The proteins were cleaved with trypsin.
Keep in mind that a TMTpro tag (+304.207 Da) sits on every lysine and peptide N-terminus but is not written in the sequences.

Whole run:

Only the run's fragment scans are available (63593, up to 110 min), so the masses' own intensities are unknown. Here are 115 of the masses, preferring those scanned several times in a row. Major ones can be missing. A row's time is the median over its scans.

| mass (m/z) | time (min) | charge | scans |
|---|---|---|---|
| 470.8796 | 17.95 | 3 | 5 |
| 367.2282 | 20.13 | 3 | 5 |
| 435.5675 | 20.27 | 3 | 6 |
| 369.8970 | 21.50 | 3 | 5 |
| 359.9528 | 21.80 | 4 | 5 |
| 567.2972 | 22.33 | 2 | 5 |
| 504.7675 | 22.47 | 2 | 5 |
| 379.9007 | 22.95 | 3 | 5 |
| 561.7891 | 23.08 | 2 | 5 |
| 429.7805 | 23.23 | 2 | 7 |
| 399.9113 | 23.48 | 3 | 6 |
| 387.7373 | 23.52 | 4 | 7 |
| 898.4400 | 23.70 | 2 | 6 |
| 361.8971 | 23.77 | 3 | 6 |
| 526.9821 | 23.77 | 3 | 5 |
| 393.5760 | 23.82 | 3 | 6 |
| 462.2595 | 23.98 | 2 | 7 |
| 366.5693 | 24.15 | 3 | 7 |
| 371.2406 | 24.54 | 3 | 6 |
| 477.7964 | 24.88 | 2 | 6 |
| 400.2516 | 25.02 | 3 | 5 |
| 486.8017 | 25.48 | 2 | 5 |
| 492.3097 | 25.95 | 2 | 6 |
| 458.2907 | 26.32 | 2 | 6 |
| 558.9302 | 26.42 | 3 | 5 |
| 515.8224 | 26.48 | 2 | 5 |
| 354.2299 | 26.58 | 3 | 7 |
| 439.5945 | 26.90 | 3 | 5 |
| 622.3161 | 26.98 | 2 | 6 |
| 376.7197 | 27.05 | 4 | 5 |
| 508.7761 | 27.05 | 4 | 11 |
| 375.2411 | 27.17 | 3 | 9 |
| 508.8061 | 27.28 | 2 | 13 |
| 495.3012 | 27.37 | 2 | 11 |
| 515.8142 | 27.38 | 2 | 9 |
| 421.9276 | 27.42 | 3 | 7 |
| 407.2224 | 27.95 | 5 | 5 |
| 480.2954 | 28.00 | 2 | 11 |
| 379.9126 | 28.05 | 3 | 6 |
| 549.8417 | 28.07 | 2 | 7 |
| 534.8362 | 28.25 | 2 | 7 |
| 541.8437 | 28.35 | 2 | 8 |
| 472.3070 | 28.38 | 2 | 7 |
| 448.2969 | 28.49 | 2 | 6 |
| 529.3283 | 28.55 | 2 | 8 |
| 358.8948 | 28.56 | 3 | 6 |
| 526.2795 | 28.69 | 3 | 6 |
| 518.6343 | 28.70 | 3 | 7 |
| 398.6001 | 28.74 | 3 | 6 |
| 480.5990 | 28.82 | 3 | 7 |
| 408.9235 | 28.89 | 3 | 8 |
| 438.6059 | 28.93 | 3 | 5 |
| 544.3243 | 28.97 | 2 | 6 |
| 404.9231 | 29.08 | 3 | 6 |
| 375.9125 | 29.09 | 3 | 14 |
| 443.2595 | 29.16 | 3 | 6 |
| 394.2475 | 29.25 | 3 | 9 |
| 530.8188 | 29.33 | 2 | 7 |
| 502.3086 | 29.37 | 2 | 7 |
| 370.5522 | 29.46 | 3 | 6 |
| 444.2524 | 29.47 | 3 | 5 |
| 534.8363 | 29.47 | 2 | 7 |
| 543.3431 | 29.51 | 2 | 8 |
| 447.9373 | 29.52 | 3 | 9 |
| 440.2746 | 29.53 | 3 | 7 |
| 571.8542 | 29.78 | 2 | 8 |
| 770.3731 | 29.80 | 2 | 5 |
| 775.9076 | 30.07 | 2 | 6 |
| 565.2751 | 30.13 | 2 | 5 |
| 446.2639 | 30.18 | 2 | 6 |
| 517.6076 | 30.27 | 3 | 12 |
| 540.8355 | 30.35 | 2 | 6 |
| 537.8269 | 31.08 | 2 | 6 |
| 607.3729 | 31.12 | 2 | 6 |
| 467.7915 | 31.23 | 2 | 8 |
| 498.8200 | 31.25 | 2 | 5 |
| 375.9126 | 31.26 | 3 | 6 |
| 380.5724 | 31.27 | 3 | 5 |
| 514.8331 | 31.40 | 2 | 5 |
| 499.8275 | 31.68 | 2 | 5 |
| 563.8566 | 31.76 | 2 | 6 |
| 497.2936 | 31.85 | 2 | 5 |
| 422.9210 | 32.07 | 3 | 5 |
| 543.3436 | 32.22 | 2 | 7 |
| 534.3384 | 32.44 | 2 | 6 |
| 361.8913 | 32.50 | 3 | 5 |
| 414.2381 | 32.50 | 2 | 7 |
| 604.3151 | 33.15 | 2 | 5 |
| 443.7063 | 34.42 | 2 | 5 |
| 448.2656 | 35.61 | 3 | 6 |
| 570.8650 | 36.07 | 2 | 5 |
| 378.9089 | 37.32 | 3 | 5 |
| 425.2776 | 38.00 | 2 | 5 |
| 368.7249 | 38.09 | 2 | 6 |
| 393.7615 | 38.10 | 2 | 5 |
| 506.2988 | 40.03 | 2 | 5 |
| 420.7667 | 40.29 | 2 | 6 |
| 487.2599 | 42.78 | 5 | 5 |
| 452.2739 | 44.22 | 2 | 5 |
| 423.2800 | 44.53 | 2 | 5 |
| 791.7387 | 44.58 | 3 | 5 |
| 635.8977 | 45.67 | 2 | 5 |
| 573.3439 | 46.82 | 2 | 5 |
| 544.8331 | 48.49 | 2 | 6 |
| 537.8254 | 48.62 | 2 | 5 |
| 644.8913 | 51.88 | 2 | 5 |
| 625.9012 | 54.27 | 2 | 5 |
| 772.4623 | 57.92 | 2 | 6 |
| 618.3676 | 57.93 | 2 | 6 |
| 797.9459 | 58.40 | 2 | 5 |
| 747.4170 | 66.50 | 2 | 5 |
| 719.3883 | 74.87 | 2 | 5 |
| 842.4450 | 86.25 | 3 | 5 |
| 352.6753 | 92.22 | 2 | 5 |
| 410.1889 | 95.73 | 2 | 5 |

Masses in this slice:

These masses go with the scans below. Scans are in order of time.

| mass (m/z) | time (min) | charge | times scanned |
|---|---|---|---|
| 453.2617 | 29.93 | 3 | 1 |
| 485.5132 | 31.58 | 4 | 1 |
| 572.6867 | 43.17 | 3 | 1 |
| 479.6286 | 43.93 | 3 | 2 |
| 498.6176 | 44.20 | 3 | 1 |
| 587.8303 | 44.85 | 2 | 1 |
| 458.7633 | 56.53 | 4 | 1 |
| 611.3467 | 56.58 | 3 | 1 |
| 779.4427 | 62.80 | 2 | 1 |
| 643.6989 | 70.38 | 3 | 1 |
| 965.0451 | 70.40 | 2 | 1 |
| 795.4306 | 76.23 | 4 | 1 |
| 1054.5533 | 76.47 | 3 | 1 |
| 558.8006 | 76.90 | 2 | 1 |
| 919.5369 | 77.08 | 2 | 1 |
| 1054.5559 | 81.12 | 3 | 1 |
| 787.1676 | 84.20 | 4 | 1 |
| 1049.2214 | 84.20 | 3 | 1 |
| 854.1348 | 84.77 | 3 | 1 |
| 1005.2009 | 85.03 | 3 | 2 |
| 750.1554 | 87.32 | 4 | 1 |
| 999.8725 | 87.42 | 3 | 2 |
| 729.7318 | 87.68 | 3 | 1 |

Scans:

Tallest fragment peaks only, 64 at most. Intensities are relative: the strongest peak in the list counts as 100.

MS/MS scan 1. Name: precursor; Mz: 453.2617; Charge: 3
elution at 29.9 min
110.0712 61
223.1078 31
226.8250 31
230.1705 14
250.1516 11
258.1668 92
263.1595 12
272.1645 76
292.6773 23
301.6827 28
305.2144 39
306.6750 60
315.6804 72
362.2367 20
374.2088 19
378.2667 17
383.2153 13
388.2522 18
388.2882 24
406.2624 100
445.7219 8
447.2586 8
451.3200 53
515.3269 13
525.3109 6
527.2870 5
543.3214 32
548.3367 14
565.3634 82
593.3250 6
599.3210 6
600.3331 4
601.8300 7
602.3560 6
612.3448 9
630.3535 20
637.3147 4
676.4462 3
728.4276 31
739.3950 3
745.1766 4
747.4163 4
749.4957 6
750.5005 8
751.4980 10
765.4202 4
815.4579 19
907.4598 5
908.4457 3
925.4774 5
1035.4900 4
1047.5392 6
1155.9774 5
Fragment annotation:
  305.2144 tag ion
  362.2367 b1
  447.2586 precursor-H2O+++
  451.3200 y1
  548.3367 y3-NH3
  565.3634 y3
  602.3560 a5
  612.3448 b5-H2O
  630.3535 b5
  728.4276 y4
  907.4598 b8
Top hit: GGPGGYGGK - 0.65

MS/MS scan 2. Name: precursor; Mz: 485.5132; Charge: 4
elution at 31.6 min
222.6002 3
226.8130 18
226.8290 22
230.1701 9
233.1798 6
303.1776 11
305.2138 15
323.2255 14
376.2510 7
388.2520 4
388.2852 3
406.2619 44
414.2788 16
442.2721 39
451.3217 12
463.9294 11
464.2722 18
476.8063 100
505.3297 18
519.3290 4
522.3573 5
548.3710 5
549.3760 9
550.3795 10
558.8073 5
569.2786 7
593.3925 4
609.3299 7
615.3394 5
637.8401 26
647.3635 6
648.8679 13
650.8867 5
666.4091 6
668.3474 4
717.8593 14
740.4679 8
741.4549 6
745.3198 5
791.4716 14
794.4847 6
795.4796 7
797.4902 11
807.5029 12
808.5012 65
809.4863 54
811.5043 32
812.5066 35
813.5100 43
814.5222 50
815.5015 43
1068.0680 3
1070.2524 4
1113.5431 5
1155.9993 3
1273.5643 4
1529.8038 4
Fragment annotation: none
Top hit: none found

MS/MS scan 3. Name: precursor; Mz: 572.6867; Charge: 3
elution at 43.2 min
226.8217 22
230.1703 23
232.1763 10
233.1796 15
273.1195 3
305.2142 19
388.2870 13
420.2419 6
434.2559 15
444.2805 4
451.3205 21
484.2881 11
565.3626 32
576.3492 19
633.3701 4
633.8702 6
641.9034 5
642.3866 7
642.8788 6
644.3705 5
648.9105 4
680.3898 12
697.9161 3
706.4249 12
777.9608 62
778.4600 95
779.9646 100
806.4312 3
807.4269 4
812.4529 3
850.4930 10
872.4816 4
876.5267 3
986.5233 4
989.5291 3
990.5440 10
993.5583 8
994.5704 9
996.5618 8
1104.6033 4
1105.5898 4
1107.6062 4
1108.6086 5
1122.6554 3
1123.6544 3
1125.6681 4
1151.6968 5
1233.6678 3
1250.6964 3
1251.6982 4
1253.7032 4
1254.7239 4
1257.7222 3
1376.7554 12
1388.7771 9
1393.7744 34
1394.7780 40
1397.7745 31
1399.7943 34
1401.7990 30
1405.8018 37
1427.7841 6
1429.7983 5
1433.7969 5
Fragment annotation:
  305.2142 tag ion
  434.2559 b1
  451.3205 y1
  565.3626 y2
  576.3492 b5++
  633.3701 b6++
  641.9034 y6++
  680.3898 y3
  850.4930 y5
  1151.6968 b5
Top hit: EKGLDNK - 0.90

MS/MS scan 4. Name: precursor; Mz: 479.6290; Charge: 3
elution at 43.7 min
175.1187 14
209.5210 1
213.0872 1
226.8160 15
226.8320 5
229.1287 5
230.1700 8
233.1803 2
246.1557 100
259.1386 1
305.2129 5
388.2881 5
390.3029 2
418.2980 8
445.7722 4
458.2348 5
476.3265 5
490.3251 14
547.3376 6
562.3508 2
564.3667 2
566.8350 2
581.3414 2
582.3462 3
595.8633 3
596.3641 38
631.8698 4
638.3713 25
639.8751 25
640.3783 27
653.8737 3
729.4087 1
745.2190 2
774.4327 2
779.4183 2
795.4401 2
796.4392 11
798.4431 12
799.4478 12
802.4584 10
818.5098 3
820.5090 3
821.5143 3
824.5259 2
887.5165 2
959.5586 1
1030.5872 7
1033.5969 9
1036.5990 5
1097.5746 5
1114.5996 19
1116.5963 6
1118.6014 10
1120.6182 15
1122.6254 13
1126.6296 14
Fragment annotation:
  175.1187 y1
  229.1287 y2-NH3
  246.1557 y2
  305.2129 tag ion
  390.3029 a1
  418.2980 b1
  445.7722 y5++
  458.2348 y4
  490.3251 b3++
  547.3376 b2
  596.3641 b5++
  774.4327 internal EKPD
Top hit: LEKPDAR - 0.75

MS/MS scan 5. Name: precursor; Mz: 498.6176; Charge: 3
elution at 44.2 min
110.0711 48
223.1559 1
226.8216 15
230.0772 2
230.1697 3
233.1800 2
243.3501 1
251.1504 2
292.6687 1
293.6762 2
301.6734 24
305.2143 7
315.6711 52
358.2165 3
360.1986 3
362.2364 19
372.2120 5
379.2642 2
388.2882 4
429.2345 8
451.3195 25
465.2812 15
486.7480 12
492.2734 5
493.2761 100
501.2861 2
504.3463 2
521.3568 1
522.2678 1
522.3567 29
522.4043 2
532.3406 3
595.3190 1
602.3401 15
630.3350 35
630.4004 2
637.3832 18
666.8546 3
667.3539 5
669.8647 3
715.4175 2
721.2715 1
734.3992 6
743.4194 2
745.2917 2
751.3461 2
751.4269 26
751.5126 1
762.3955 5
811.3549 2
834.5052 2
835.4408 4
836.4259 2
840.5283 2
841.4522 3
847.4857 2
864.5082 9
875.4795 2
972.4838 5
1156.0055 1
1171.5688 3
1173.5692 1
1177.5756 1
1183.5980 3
Fragment annotation:
  110.0711 immonium H
  223.1559 internal HL-CO
  230.0772 internal ND
  251.1504 internal HL
  305.2143 tag ion
  315.6711 b3++
  362.2364 b1
  372.2120 b4++
  429.2345 b5++
  451.3195 y1
  465.2812 a2
  486.7480 b6++
  493.2761 b2
  501.2861 y6++
  504.3463 y2-H2O
  522.2678 b7++
  522.3567 y2
  602.3401 a3
  630.3350 b3
  637.3832 y3
  734.3992 y4-NH3
  743.4194 b4
  751.4269 y4
  847.4857 y5-NH3
  864.5082 y5
  972.4838 b6
Top hit: GMHLNDAK - 0.99

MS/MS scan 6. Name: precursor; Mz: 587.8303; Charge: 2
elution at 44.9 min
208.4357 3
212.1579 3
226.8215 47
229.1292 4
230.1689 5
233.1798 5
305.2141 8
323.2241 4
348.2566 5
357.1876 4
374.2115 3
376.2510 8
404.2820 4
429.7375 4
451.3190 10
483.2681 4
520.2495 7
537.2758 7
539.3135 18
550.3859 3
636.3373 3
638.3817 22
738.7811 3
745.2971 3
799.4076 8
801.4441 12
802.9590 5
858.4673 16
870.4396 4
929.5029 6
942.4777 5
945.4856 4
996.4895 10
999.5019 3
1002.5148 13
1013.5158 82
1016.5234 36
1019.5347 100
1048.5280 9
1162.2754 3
Fragment annotation:
  229.1292 y2-NH3
  305.2141 tag ion
  348.2566 a1
  357.1876 y4-NH3
  374.2115 y4
  376.2510 b1
  520.2495 y5-NH3
  537.2758 y5
  539.3135 b2
  638.3817 b3
  799.4076 y7
  801.4441 b4
  858.4673 b5
  929.5029 b6
Top hit: AYVYGAAR - 0.99

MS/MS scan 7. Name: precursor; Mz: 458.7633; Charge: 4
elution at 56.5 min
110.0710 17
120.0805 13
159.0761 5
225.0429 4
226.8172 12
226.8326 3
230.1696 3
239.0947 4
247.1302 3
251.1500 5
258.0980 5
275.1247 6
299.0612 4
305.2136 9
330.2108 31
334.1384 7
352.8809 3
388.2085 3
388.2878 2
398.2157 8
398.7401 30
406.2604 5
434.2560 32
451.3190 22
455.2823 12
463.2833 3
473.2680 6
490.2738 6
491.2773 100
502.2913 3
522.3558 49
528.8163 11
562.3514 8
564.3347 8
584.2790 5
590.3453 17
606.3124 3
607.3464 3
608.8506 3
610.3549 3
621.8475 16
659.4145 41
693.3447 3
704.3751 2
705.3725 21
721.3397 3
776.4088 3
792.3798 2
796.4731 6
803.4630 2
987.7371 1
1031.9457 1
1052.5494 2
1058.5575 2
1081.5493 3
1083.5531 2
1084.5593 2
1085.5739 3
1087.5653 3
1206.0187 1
Fragment annotation:
  110.0710 immonium H
  120.0805 immonium F
  247.1302 internal HH-CO
  251.1500 internal IH
  275.1247 internal HH
  305.2136 tag ion
  330.2108 y3++
  334.1384 internal DAF
  352.8809 y6+++
  388.2085 internal IHH
  398.2157 internal FIH
  398.7401 y4++
  406.2604 a1
  434.2560 b1
  451.3190 y1
  455.2823 y5++
  463.2833 a2
  473.2680 b2-H2O
  491.2773 b2
  522.3558 y2
  528.8163 y6++
  562.3514 a3
  564.3347 y7++
  590.3453 b3
  621.8475 y8++
  659.4145 y3
  705.3725 b4
  776.4088 b5
  796.4731 y4
Top hit: EGVDAFIHHAK - 0.99

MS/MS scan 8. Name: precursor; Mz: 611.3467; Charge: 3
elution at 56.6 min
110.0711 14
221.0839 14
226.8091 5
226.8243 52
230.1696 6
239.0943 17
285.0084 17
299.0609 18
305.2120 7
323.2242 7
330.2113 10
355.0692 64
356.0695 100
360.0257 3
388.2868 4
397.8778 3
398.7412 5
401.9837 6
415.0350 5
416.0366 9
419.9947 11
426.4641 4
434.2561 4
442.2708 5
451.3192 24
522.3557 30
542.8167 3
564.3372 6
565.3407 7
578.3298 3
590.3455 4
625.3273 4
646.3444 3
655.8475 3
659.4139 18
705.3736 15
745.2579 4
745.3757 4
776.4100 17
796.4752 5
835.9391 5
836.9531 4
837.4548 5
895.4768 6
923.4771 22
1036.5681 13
Same neutral mass as scan 7, in a different charge state and at about the same time. Shared peaks include scan 7's b5, y1, y2, y3, y3++, y4, y4++ and y7++.
Fragment annotation:
  110.0711 immonium H
  305.2120 tag ion
  330.2113 y3++
  398.7412 y4++
  434.2561 b1
  451.3192 y1
  522.3557 y2
  564.3372 y7++
  590.3455 b3
  655.8475 b9++
  659.4139 y3
  705.3736 b4
  776.4100 b5
  796.4752 y4
  923.4771 b6
  1036.5681 b7
Top hit: EGVDAFIHHAK - 0.99

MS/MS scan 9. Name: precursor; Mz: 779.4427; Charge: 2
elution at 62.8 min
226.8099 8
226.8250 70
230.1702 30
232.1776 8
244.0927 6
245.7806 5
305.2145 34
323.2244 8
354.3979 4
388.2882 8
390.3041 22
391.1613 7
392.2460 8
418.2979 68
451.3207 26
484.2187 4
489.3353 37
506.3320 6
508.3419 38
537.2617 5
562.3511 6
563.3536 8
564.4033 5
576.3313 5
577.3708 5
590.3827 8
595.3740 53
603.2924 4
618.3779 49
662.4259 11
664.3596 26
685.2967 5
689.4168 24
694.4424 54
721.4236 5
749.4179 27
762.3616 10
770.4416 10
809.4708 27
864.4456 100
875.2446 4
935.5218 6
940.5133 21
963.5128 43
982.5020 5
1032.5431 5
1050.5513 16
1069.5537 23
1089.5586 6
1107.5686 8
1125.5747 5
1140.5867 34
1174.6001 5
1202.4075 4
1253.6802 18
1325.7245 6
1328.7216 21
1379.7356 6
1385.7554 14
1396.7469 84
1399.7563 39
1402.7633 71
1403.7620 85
Fragment annotation:
  305.2145 tag ion
  390.3041 a1
  418.2979 b1
  451.3207 y1
  489.3353 b2
  508.3419 y2
  590.3827 a3
  595.3740 y3
  618.3779 b3
  694.4424 y4
  721.4236 a4
  749.4179 b4
  770.4416 precursor-H2O++
  809.4708 y5
  864.4456 b5
  935.5218 a6
  940.5133 y6
  963.5128 b6
  1032.5431 b7-H2O
  1050.5513 b7
  1069.5537 y7
  1089.5586 b8-H2O
  1107.5686 b8
  1140.5867 y8
Top hit: LAEMDVSGK - 0.99

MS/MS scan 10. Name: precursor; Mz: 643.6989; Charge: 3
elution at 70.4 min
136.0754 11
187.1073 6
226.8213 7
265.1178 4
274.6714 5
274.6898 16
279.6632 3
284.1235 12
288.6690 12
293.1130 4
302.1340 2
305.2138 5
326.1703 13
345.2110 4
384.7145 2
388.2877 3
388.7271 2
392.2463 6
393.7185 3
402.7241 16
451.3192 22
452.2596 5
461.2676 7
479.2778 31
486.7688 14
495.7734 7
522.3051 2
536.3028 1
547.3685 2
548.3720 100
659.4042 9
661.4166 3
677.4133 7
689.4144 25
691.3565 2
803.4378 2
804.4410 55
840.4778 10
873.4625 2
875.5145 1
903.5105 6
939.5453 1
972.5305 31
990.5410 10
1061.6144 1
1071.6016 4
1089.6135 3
Fragment annotation:
  136.0754 immonium Y
  187.1073 internal VS
  265.1178 internal YE-CO
  274.6898 y2++
  284.1235 internal DVS-H2O
  293.1130 internal YE
  302.1340 internal DVS
  305.2138 tag ion
  326.1703 internal PLD
  392.2463 b1
  451.3192 y1
  461.2676 b2-H2O
  479.2778 b2
  548.3720 y2
  659.4042 y3-H2O
  661.4166 a4
  677.4133 y3
  689.4144 b4
  804.4410 b5
  840.4778 y4
  875.5145 a6
  903.5105 b6
  939.5453 y5
  972.5305 b7-H2O
  990.5410 b7
  1061.6144 a8
  1071.6016 b8-H2O
  1089.6135 b8
Top hit: SSPLDVSVYEPK - 0.99

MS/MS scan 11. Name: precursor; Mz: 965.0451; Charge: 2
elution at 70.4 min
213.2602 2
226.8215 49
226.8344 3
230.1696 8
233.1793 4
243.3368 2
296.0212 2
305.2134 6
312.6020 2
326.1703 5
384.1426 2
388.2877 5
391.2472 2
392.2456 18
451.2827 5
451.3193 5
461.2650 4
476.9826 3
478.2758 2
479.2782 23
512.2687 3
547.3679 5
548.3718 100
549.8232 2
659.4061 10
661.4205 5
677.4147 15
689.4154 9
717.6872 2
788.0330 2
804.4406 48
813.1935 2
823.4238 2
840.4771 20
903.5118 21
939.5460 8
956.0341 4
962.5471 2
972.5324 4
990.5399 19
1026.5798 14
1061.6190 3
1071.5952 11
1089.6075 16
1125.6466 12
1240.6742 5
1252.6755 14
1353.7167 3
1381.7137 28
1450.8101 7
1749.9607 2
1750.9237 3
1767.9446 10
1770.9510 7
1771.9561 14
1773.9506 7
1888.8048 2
Same neutral mass as scan 10, at another charge and at about the same time. The peaks in common include that scan's b6, b7, b8, y1, y2, y3, y4 and y5.
Fragment annotation:
  305.2134 tag ion
  326.1703 internal PLD
  392.2456 b1
  451.2827 a2
  451.3193 y1
  461.2650 b2-H2O
  479.2782 b2
  512.2687 internal PLDVS
  548.3718 y2
  659.4061 y3-H2O
  661.4205 a4
  677.4147 y3
  689.4154 b4
  804.4406 b5
  840.4771 y4
  903.5118 b6
  939.5460 y5
  956.0341 precursor-H2O++
  962.5471 a7
  972.5324 b7-H2O
  990.5399 b7
  1026.5798 y6
  1061.6190 a8
  1071.5952 b8-H2O
  1089.6075 b8
  1125.6466 y7
  1240.6742 y8
  1252.6755 b9
  1353.7167 a10
  1381.7137 b10
  1450.8101 y10
Top hit: SSPLDVSVYEPK - 0.99

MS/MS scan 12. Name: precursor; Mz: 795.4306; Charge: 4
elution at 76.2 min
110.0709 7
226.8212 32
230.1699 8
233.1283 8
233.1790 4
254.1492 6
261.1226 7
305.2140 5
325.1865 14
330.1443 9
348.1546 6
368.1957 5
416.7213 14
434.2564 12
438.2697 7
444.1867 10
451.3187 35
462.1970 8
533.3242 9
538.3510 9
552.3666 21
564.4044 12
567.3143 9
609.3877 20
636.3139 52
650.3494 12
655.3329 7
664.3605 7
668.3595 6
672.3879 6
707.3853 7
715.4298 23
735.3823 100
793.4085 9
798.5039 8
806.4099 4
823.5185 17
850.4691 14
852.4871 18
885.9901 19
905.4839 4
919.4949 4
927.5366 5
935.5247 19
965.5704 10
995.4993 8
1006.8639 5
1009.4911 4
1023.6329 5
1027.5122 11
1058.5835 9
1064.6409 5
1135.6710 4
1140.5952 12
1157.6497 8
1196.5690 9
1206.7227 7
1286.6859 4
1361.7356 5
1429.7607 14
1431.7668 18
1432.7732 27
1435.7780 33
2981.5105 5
Fragment annotation:
  110.0709 immonium H
  233.1283 internal PY-CO
  261.1226 internal PY
  305.2140 tag ion
  330.1443 internal PYS-H2O
  348.1546 internal PYS
  451.3187 y1
  462.1970 internal PYSN
  552.3666 y2
  567.3143 y12+++
  636.3139 b3
  672.3879 y9++
  707.3853 a4
  715.4298 y3
  735.3823 b4
  850.4691 y12++
  852.4871 y4
  885.9901 y13++
  935.5247 y14++
  965.5704 y5
  995.4993 b6
  1064.6409 y6
  1135.6710 y7
  1196.5690 b8
  1206.7227 y8
Top hit: DTDVPYSNIVALNEHAAVLHYTK - 0.99
Probable second peptide in the scan: EVMESFIK, charge 2, m/z 795.95; its peaks: b2 533.3242, y2 564.4044, b3 664.3605, b4 793.4085, y4 798.5039, b6 1027.5122, y6 1058.5835, b7 1140.5952, y7 1157.6497

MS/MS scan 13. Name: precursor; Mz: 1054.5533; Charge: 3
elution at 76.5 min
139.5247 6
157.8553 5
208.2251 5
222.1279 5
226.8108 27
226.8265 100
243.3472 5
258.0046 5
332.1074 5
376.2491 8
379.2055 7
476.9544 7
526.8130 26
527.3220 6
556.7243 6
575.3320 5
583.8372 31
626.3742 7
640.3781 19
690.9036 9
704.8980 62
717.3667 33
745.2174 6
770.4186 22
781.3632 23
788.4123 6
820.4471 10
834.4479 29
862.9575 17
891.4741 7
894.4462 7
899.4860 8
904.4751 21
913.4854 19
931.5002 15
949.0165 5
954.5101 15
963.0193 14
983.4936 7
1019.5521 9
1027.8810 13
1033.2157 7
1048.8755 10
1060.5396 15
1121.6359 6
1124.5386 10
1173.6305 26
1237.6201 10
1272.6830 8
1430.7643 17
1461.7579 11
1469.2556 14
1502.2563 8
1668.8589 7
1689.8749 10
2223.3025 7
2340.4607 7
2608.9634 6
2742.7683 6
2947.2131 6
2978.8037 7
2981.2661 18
Fragment annotation:
  376.2491 b1
  526.8130 b4++
  583.8372 b5++
  640.3781 b6++
  704.8980 b7++
  717.3667 y6-CH4SO
  770.4186 b8++
  781.3632 y6
  834.4479 b9++
  862.9575 b10++
  894.4462 y7
  904.4751 b11-H2O++
  913.4854 b11++
  931.5002 y8-CH4SO
  954.5101 b12-NH3++
  963.0193 b12++
  1019.5521 b13++
  1033.2157 precursor-CH4SO+++
  1048.8755 precursor-NH3+++
  1060.5396 y9-CH4SO
  1124.5386 y9
  1173.6305 y10-CH4SO
  1237.6201 y10
  1272.6830 y11-CH4SO
  1430.7643 y13-CH4SO
Top hit: AKEDNIEMQGTVLETLPNTM(ox)FR - 0.99

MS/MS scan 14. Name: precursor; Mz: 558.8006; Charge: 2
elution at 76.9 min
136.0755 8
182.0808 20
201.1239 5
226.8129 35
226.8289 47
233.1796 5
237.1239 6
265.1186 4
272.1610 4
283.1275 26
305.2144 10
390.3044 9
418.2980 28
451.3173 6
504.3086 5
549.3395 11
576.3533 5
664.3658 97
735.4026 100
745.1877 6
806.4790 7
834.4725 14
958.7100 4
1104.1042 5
Fragment annotation:
  136.0755 immonium Y
  182.0808 y1
  201.1239 internal VT
  265.1186 y2-H2O
  272.1610 internal AVT
  283.1275 y2
  305.2144 tag ion
  390.3044 a1
  418.2980 b1
  549.3395 b2
  664.3658 b3
  735.4026 b4
  806.4790 a5
  834.4725 b5
Top hit: LMDAVTY - 0.99

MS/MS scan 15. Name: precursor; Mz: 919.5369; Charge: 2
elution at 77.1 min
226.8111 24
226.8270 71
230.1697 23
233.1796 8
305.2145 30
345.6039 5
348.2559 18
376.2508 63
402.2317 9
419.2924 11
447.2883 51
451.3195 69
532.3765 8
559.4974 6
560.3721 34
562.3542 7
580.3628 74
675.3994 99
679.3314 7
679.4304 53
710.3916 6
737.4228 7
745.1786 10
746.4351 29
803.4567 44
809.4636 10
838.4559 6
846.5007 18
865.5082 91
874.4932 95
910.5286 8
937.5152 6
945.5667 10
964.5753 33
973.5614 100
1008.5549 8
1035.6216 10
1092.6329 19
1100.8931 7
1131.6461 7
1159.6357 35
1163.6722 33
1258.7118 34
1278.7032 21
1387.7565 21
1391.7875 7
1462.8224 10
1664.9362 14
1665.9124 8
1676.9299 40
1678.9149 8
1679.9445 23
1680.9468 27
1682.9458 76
Fragment annotation:
  305.2145 tag ion
  348.2559 a1
  376.2508 b1
  419.2924 a2
  447.2883 b2
  451.3195 y1
  532.3765 a3
  560.3721 b3
  562.3542 y2-H2O
  580.3628 y2
  675.3994 b4
  679.4304 y3
  746.4351 b5
  803.4567 b6
  846.5007 a7
  865.5082 y4
  874.4932 b7
  910.5286 precursor-H2O++
  945.5667 a8
  964.5753 y5
  973.5614 b8
  1035.6216 y6
  1092.6329 y7
  1131.6461 a9
  1159.6357 b9
  1163.6722 y8
  1258.7118 b10
  1278.7032 y9
  1387.7565 b11
  1391.7875 y10
  1462.8224 y11
Top hit: AALDAGAVWVEK - 0.99

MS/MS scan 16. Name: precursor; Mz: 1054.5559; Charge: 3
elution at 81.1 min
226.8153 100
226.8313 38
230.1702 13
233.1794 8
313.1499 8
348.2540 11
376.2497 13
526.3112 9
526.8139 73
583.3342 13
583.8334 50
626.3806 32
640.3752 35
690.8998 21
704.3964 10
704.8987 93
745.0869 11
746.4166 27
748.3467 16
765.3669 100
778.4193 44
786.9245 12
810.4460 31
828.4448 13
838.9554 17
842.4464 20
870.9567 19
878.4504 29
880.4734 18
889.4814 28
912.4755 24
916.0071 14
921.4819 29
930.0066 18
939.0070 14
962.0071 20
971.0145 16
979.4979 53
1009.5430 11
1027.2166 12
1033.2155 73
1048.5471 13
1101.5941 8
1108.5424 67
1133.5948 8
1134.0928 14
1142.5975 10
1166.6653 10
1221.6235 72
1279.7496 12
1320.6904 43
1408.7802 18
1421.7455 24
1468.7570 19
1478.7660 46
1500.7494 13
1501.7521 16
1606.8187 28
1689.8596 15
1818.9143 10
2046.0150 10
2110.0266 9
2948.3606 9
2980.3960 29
The same precursor as scan 13, but 5 min later. A modification may sit on another residue here, which would move the fragments between the two sites. Shared peaks include that scan's b1, b4++, b5++, b6++ and b7++.
Fragment annotation:
  313.1499 internal PNT
  348.2540 a1
  376.2497 b1
  526.8139 b4++
  583.8334 b5++
  640.3752 b6++
  704.8987 b7++
  748.3467 y6-NH3
  765.3669 y6
  778.4193 b8++
  842.4464 b9++
  870.9567 b10++
  878.4504 y7
  912.4755 b11-H2O++
  921.4819 b11++
  962.0071 b12-H2O++
  971.0145 b12++
  979.4979 y8
  1033.2155 precursor-CH4SO+++
  1048.5471 precursor-H2O+++
  1108.5424 y9
  1133.5948 b15-H2O++
  1134.0928 b15-NH3++
  1142.5975 b15++
  1166.6653 b5
  1221.6235 y10
  1279.7496 b6
  1320.6904 y11
  1408.7802 b7
  1421.7455 y12
  1478.7660 y13
  1606.8187 y14
  1689.8596 y15-CH4SO
  2046.0150 y18-CH4SO
  2110.0266 y18
Top hit: AKEDNIEM(ox)QGTVLETLPNTMFR - 0.99

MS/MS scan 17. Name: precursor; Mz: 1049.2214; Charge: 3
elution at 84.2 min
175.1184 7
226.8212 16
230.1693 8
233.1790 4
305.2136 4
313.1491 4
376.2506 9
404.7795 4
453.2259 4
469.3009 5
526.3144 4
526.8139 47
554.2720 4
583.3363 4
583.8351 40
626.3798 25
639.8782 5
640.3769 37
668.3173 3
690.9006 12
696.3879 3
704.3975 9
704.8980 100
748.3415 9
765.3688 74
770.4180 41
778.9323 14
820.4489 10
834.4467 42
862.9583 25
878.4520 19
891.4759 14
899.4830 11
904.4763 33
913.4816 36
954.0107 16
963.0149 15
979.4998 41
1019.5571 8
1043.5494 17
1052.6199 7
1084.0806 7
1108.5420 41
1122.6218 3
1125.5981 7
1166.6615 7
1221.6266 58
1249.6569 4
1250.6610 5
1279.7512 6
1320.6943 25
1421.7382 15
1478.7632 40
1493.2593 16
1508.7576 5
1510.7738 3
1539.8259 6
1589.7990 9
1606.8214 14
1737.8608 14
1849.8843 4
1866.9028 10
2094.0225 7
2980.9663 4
Relative to scan 13, this peptide measures about 16.00 Da lighter. The peaks in common include scan 13's b6++, b7++, b8++, b9++, b10++, b11++, b12++ and b13++. Moved by the same mass: that scan's y6 to 765.3688, y7 to 878.4520, y9 to 1108.5420, y10 to 1221.6266.
Fragment annotation:
  175.1184 y1
  305.2136 tag ion
  313.1491 internal PNT
  376.2506 b1
  404.7795 b2++
  453.2259 y3
  469.3009 b3++
  526.8139 b4++
  554.2720 y4
  583.8351 b5++
  640.3769 b6++
  668.3173 y5
  696.3879 b7-NH3++
  704.8980 b7++
  748.3415 y6-NH3
  765.3688 y6
  770.4180 b8++
  834.4467 b9++
  862.9583 b10++
  878.4520 y7
  904.4763 b11-H2O++
  913.4816 b11++
  954.0107 b12-H2O++
  963.0149 b12++
  979.4998 y8
  1019.5571 b13++
  1043.5494 precursor-NH3+++
  1052.6199 b4
  1084.0806 b14++
  1108.5420 y9
  1125.5981 b15-H2O++
  1166.6615 b5
  1221.6266 y10
  1279.7512 b6
  1320.6943 y11
  1421.7382 y12
  1478.7632 y13
  1539.8259 b8
  1589.7990 y14-NH3
  1606.8214 y14
  1737.8608 y15
  1849.8843 y16-NH3
  1866.9028 y16
  2094.0225 y18
Top hit: AKEDNIEMQGTVLETLPNTMFR - 0.99

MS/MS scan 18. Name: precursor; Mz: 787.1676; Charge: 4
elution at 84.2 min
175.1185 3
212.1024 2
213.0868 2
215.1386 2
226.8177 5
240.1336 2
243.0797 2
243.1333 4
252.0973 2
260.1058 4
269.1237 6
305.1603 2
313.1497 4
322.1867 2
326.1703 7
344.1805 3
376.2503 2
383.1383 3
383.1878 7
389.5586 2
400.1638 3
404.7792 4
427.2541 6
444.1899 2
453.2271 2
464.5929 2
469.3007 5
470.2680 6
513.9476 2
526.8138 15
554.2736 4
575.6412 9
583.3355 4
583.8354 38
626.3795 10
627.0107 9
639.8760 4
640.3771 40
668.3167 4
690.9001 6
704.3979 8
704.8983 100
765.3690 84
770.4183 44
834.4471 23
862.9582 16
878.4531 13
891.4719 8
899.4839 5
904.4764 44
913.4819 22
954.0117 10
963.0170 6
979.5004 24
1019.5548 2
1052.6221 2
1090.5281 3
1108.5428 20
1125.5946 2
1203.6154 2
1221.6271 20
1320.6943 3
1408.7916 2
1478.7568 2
The same neutral mass as scan 17, at another charge and at about the same time. The peaks in common include scan 17's y5, y6, y7, y8, y9, y10, y11 and y13.
Fragment annotation:
  175.1185 y1
  212.1024 internal PN
  215.1386 internal TL
  243.1333 internal IE
  260.1058 internal MQ
  305.1603 y2-NH3
  313.1497 internal PNT
  322.1867 y2
  326.1703 internal LET-H2O
  344.1805 internal LET
  376.2503 b1
  383.1878 y6++
  404.7792 b2++
  444.1899 internal PNTM
  453.2271 y3
  469.3007 b3++
  526.8138 b4++
  554.2736 y4
  583.8354 b5++
  640.3771 b6++
  668.3167 y5
  704.8983 b7++
  765.3690 y6
  770.4183 b8++
  834.4471 b9++
  862.9582 b10++
  878.4531 y7
  904.4764 b11-H2O++
  913.4819 b11++
  954.0117 b12-H2O++
  963.0170 b12++
  979.5004 y8
  1019.5548 b13++
  1052.6221 b4
  1090.5281 y9-H2O
  1108.5428 y9
  1125.5946 b15-H2O++
  1203.6154 y10-H2O
  1221.6271 y10
  1320.6943 y11
  1408.7916 b7
  1478.7568 y13
Top hit: AKEDNIEMQGTVLETLPNTMFR - 0.99

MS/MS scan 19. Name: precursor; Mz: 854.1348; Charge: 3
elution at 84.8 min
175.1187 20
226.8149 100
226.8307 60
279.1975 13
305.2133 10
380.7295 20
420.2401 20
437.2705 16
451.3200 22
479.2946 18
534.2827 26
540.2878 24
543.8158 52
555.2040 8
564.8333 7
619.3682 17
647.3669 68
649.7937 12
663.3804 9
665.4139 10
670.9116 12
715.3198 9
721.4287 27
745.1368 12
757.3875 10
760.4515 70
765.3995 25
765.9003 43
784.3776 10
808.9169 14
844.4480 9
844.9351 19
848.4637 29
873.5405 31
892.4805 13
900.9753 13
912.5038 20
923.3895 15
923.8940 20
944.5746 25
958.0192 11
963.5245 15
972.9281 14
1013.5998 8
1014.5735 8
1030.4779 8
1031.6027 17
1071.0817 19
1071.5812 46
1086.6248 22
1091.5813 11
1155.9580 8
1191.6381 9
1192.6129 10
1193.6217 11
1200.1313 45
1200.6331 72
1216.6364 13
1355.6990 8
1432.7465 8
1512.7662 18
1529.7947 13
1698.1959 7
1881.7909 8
Fragment annotation:
  175.1187 y1
  279.1975 y4++
  305.2133 tag ion
  420.2401 b1
  479.2946 y8++
  534.2827 b2
  543.8158 y9++
  619.3682 a3
  647.3669 b3
  760.4515 b4
  765.3995 y14++
  765.9003 y14++ M+1
  808.9169 y15++
  848.4637 precursor-NH3+++
  873.5405 b5
  900.9753 y17++
  944.5746 b6
  1013.5998 b7-H2O
  1014.5735 b7-NH3
  1031.6027 b7
  1071.0817 y20++
  1071.5812 y20++ M+1
  1086.6248 y9
  1432.7465 y13
  1512.7662 y14-NH3
  1529.7947 y14
Top hit: DNLLLASPGSSDEALSEILRR - 0.99

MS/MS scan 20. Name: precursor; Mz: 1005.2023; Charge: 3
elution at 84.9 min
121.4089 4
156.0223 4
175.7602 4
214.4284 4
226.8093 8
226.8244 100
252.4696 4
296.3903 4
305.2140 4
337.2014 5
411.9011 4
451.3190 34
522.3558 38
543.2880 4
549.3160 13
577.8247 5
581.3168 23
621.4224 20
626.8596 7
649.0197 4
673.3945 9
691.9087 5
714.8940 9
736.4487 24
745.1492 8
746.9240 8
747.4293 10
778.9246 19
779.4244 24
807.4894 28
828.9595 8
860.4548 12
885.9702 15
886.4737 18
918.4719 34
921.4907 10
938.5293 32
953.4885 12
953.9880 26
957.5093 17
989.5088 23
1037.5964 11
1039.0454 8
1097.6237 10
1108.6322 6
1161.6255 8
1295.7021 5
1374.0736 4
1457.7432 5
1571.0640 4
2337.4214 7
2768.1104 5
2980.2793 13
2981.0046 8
Fragment annotation:
  305.2140 tag ion
  337.2014 b3++
  451.3190 y1
  522.3558 y2
  581.3168 b7++
  621.4224 y3
  673.3945 b3
  714.8940 b10++
  736.4487 y4
  778.9246 b11++
  779.4244 b11++ M+1
  807.4894 y5
  860.4548 b12++
  918.4719 y15-NH3++
  938.5293 y6
  953.4885 b14++
  953.9880 b14++ M+1
  1037.5964 y7
  1097.6237 b7-CH4SO
  1108.6322 y8
  1161.6255 b7
Top hit: RPDLM(ox)IDGPLQYDAAVMADVAK - 0.99

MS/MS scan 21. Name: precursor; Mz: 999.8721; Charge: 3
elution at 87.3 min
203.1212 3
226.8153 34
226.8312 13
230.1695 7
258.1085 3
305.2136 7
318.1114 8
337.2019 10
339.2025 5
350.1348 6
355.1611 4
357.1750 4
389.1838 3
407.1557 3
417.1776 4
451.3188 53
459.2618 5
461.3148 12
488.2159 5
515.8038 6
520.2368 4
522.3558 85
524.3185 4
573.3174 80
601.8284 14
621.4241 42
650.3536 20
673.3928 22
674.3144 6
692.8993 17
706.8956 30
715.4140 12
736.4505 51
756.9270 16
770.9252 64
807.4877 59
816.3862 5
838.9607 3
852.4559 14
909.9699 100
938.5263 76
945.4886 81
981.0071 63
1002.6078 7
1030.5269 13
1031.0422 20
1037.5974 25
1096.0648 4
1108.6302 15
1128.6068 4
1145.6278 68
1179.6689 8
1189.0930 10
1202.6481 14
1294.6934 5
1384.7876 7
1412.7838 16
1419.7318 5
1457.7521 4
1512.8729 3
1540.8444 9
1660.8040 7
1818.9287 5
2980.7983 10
Against scan 20, the neutral mass is about 15.99 Da lighter. Shared peaks include that scan's y1, y2, y3, y4, y5, y6, y7 and y8. Moved by the same mass, divided by the ion's charge: scan 20's b7 to 1145.6278, b7++ to 573.3174, b10++ to 706.8956, b11++ to 770.9252, b12++ to 852.4559.
Fragment annotation:
  258.1085 internal DAA
  305.2136 tag ion
  318.1114 internal MAD
  337.2019 b3++
  339.2025 internal PLQ
  350.1348 internal YDA
  357.1750 internal DAAV
  407.1557 internal QYD
  417.1776 internal MIDG
  451.3188 y1
  459.2618 b5++
  461.3148 b1
  515.8038 b6++
  520.2368 internal LQYD
  522.3558 y2
  573.3174 b7++
  601.8284 b8++
  621.4241 y3
  650.3536 b9++
  673.3928 b3
  706.8956 b10++
  736.4505 y4
  770.9252 b11++
  807.4877 y5
  852.4559 b12++
  909.9699 b13++
  938.5263 y6
  945.4886 b14++
  981.0071 b15++
  1037.5974 y7
  1096.0648 b17++
  1108.6302 y8
  1128.6068 b7-NH3
  1145.6278 b7
  1179.6689 y9
  1189.0930 b19++
  1202.6481 b8
  1294.6934 y10
  1384.7876 a10
  1412.7838 b10
  1457.7521 y11
  1540.8444 b11
  1818.9287 b13
Top hit: RPDLMIDGPLQYDAAVMADVAK - 0.99

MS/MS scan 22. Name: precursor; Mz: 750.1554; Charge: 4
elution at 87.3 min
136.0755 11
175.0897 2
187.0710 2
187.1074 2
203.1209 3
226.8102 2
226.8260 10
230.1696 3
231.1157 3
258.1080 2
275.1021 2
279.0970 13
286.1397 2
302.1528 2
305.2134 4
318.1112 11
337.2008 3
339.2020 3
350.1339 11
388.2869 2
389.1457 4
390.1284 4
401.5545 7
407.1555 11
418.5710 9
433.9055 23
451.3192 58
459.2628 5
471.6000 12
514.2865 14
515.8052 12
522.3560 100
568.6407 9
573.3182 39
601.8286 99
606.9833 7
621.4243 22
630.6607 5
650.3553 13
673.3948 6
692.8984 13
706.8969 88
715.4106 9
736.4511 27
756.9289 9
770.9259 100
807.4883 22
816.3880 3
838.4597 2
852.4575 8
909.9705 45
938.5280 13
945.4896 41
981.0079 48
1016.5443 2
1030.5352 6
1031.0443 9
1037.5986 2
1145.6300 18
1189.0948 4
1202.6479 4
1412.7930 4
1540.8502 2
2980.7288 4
The same neutral mass as scan 21, at another charge and at about the same time. Recurring here: that scan's b19++, y1, y2, y3, y4, y5, y6 and y7.
Fragment annotation:
  136.0755 immonium Y
  187.0710 internal DA
  203.1209 internal VM-CO
  231.1157 internal VM
  258.1080 internal DAA
  279.0970 internal YD
  286.1397 internal IDG
  302.1528 internal AVM
  305.2134 tag ion
  318.1112 internal MAD
  337.2008 b3++
  339.2020 internal PLQ
  350.1339 internal YDA
  407.1555 internal QYD
  451.3192 y1
  459.2628 b5++
  515.8052 b6++
  522.3560 y2
  573.3182 b7++
  601.8286 b8++
  621.4243 y3
  650.3553 b9++
  673.3948 b3
  706.8969 b10++
  736.4511 y4
  770.9259 b11++
  807.4883 y5
  852.4575 b12++
  909.9705 b13++
  938.5280 y6
  945.4896 b14++
  981.0079 b15++
  1030.5352 b16++
  1031.0443 b16++ M+1
  1037.5986 y7
  1145.6300 b7
  1189.0948 b19++
  1202.6479 b8
  1412.7930 b10
  1540.8502 b11
Top hit: RPDLMIDGPLQYDAAVMADVAK - 0.99

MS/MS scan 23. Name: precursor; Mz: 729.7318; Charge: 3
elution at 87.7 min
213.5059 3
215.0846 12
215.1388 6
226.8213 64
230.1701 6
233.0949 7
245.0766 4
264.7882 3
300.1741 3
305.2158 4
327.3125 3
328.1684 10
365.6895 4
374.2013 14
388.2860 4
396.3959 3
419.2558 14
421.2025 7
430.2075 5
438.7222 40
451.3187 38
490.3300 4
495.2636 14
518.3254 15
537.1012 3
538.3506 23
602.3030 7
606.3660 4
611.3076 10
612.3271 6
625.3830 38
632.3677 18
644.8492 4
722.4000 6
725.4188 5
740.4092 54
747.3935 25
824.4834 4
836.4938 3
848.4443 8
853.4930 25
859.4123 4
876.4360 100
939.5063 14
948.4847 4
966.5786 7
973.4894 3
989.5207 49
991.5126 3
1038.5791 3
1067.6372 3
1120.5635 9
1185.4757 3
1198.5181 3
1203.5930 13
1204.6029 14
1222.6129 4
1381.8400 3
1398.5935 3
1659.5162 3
Fragment annotation:
  215.0846 internal MT-H2O
  215.1388 internal TL
  233.0949 internal MT
  245.0766 internal DE
  305.2158 tag ion
  419.2558 b1
  451.3187 y1
  490.3300 a2
  518.3254 b2
  538.3506 y2
  625.3830 y3
  632.3677 b3
  722.4000 y4-H2O
  740.4092 y4
  747.3935 b4
  848.4443 a5
  853.4930 y5
  859.4123 b5-NH3
  876.4360 b5
  966.5786 y6
  989.5207 b6
  1120.5635 b7
  1203.5930 b8-H2O
  1204.6029 b8-H2O M+1
Top hit: NVNDELMTLLN(deam)SSK - 0.99

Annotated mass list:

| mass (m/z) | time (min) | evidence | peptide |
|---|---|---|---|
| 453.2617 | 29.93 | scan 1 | GGPGGYGGK (uncertain) |
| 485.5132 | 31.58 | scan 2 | not assigned |
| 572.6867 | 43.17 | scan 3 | EKGLDNK |
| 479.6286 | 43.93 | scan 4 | LEKPDAR (uncertain) |
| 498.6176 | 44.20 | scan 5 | GMHLNDAK |
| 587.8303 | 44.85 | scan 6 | AYVYGAAR |
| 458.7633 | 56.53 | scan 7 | EGVDAFIHHAK |
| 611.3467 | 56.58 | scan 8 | EGVDAFIHHAK |
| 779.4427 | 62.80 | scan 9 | LAEMDVSGK |
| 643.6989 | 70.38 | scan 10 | SSPLDVSVYEPK |
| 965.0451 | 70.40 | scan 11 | SSPLDVSVYEPK |
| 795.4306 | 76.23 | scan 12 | DTDVPYSNIVALNEHAAVLHYTK |
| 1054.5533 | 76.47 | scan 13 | AKEDNIEMQGTVLETLPNTM(ox)FR |
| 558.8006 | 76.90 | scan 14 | LMDAVTY |
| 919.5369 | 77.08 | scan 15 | AALDAGAVWVEK |
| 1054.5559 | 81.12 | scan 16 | AKEDNIEM(ox)QGTVLETLPNTMFR |
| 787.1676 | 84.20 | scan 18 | AKEDNIEMQGTVLETLPNTMFR |
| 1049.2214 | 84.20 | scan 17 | AKEDNIEMQGTVLETLPNTMFR |
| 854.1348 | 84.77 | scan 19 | DNLLLASPGSSDEALSEILRR |
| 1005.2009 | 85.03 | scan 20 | RPDLM(ox)IDGPLQYDAAVMADVAK |
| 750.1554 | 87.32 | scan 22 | RPDLMIDGPLQYDAAVMADVAK |
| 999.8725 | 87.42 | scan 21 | RPDLMIDGPLQYDAAVMADVAK |
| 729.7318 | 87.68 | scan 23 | NVNDELMTLLN(deam)SSK |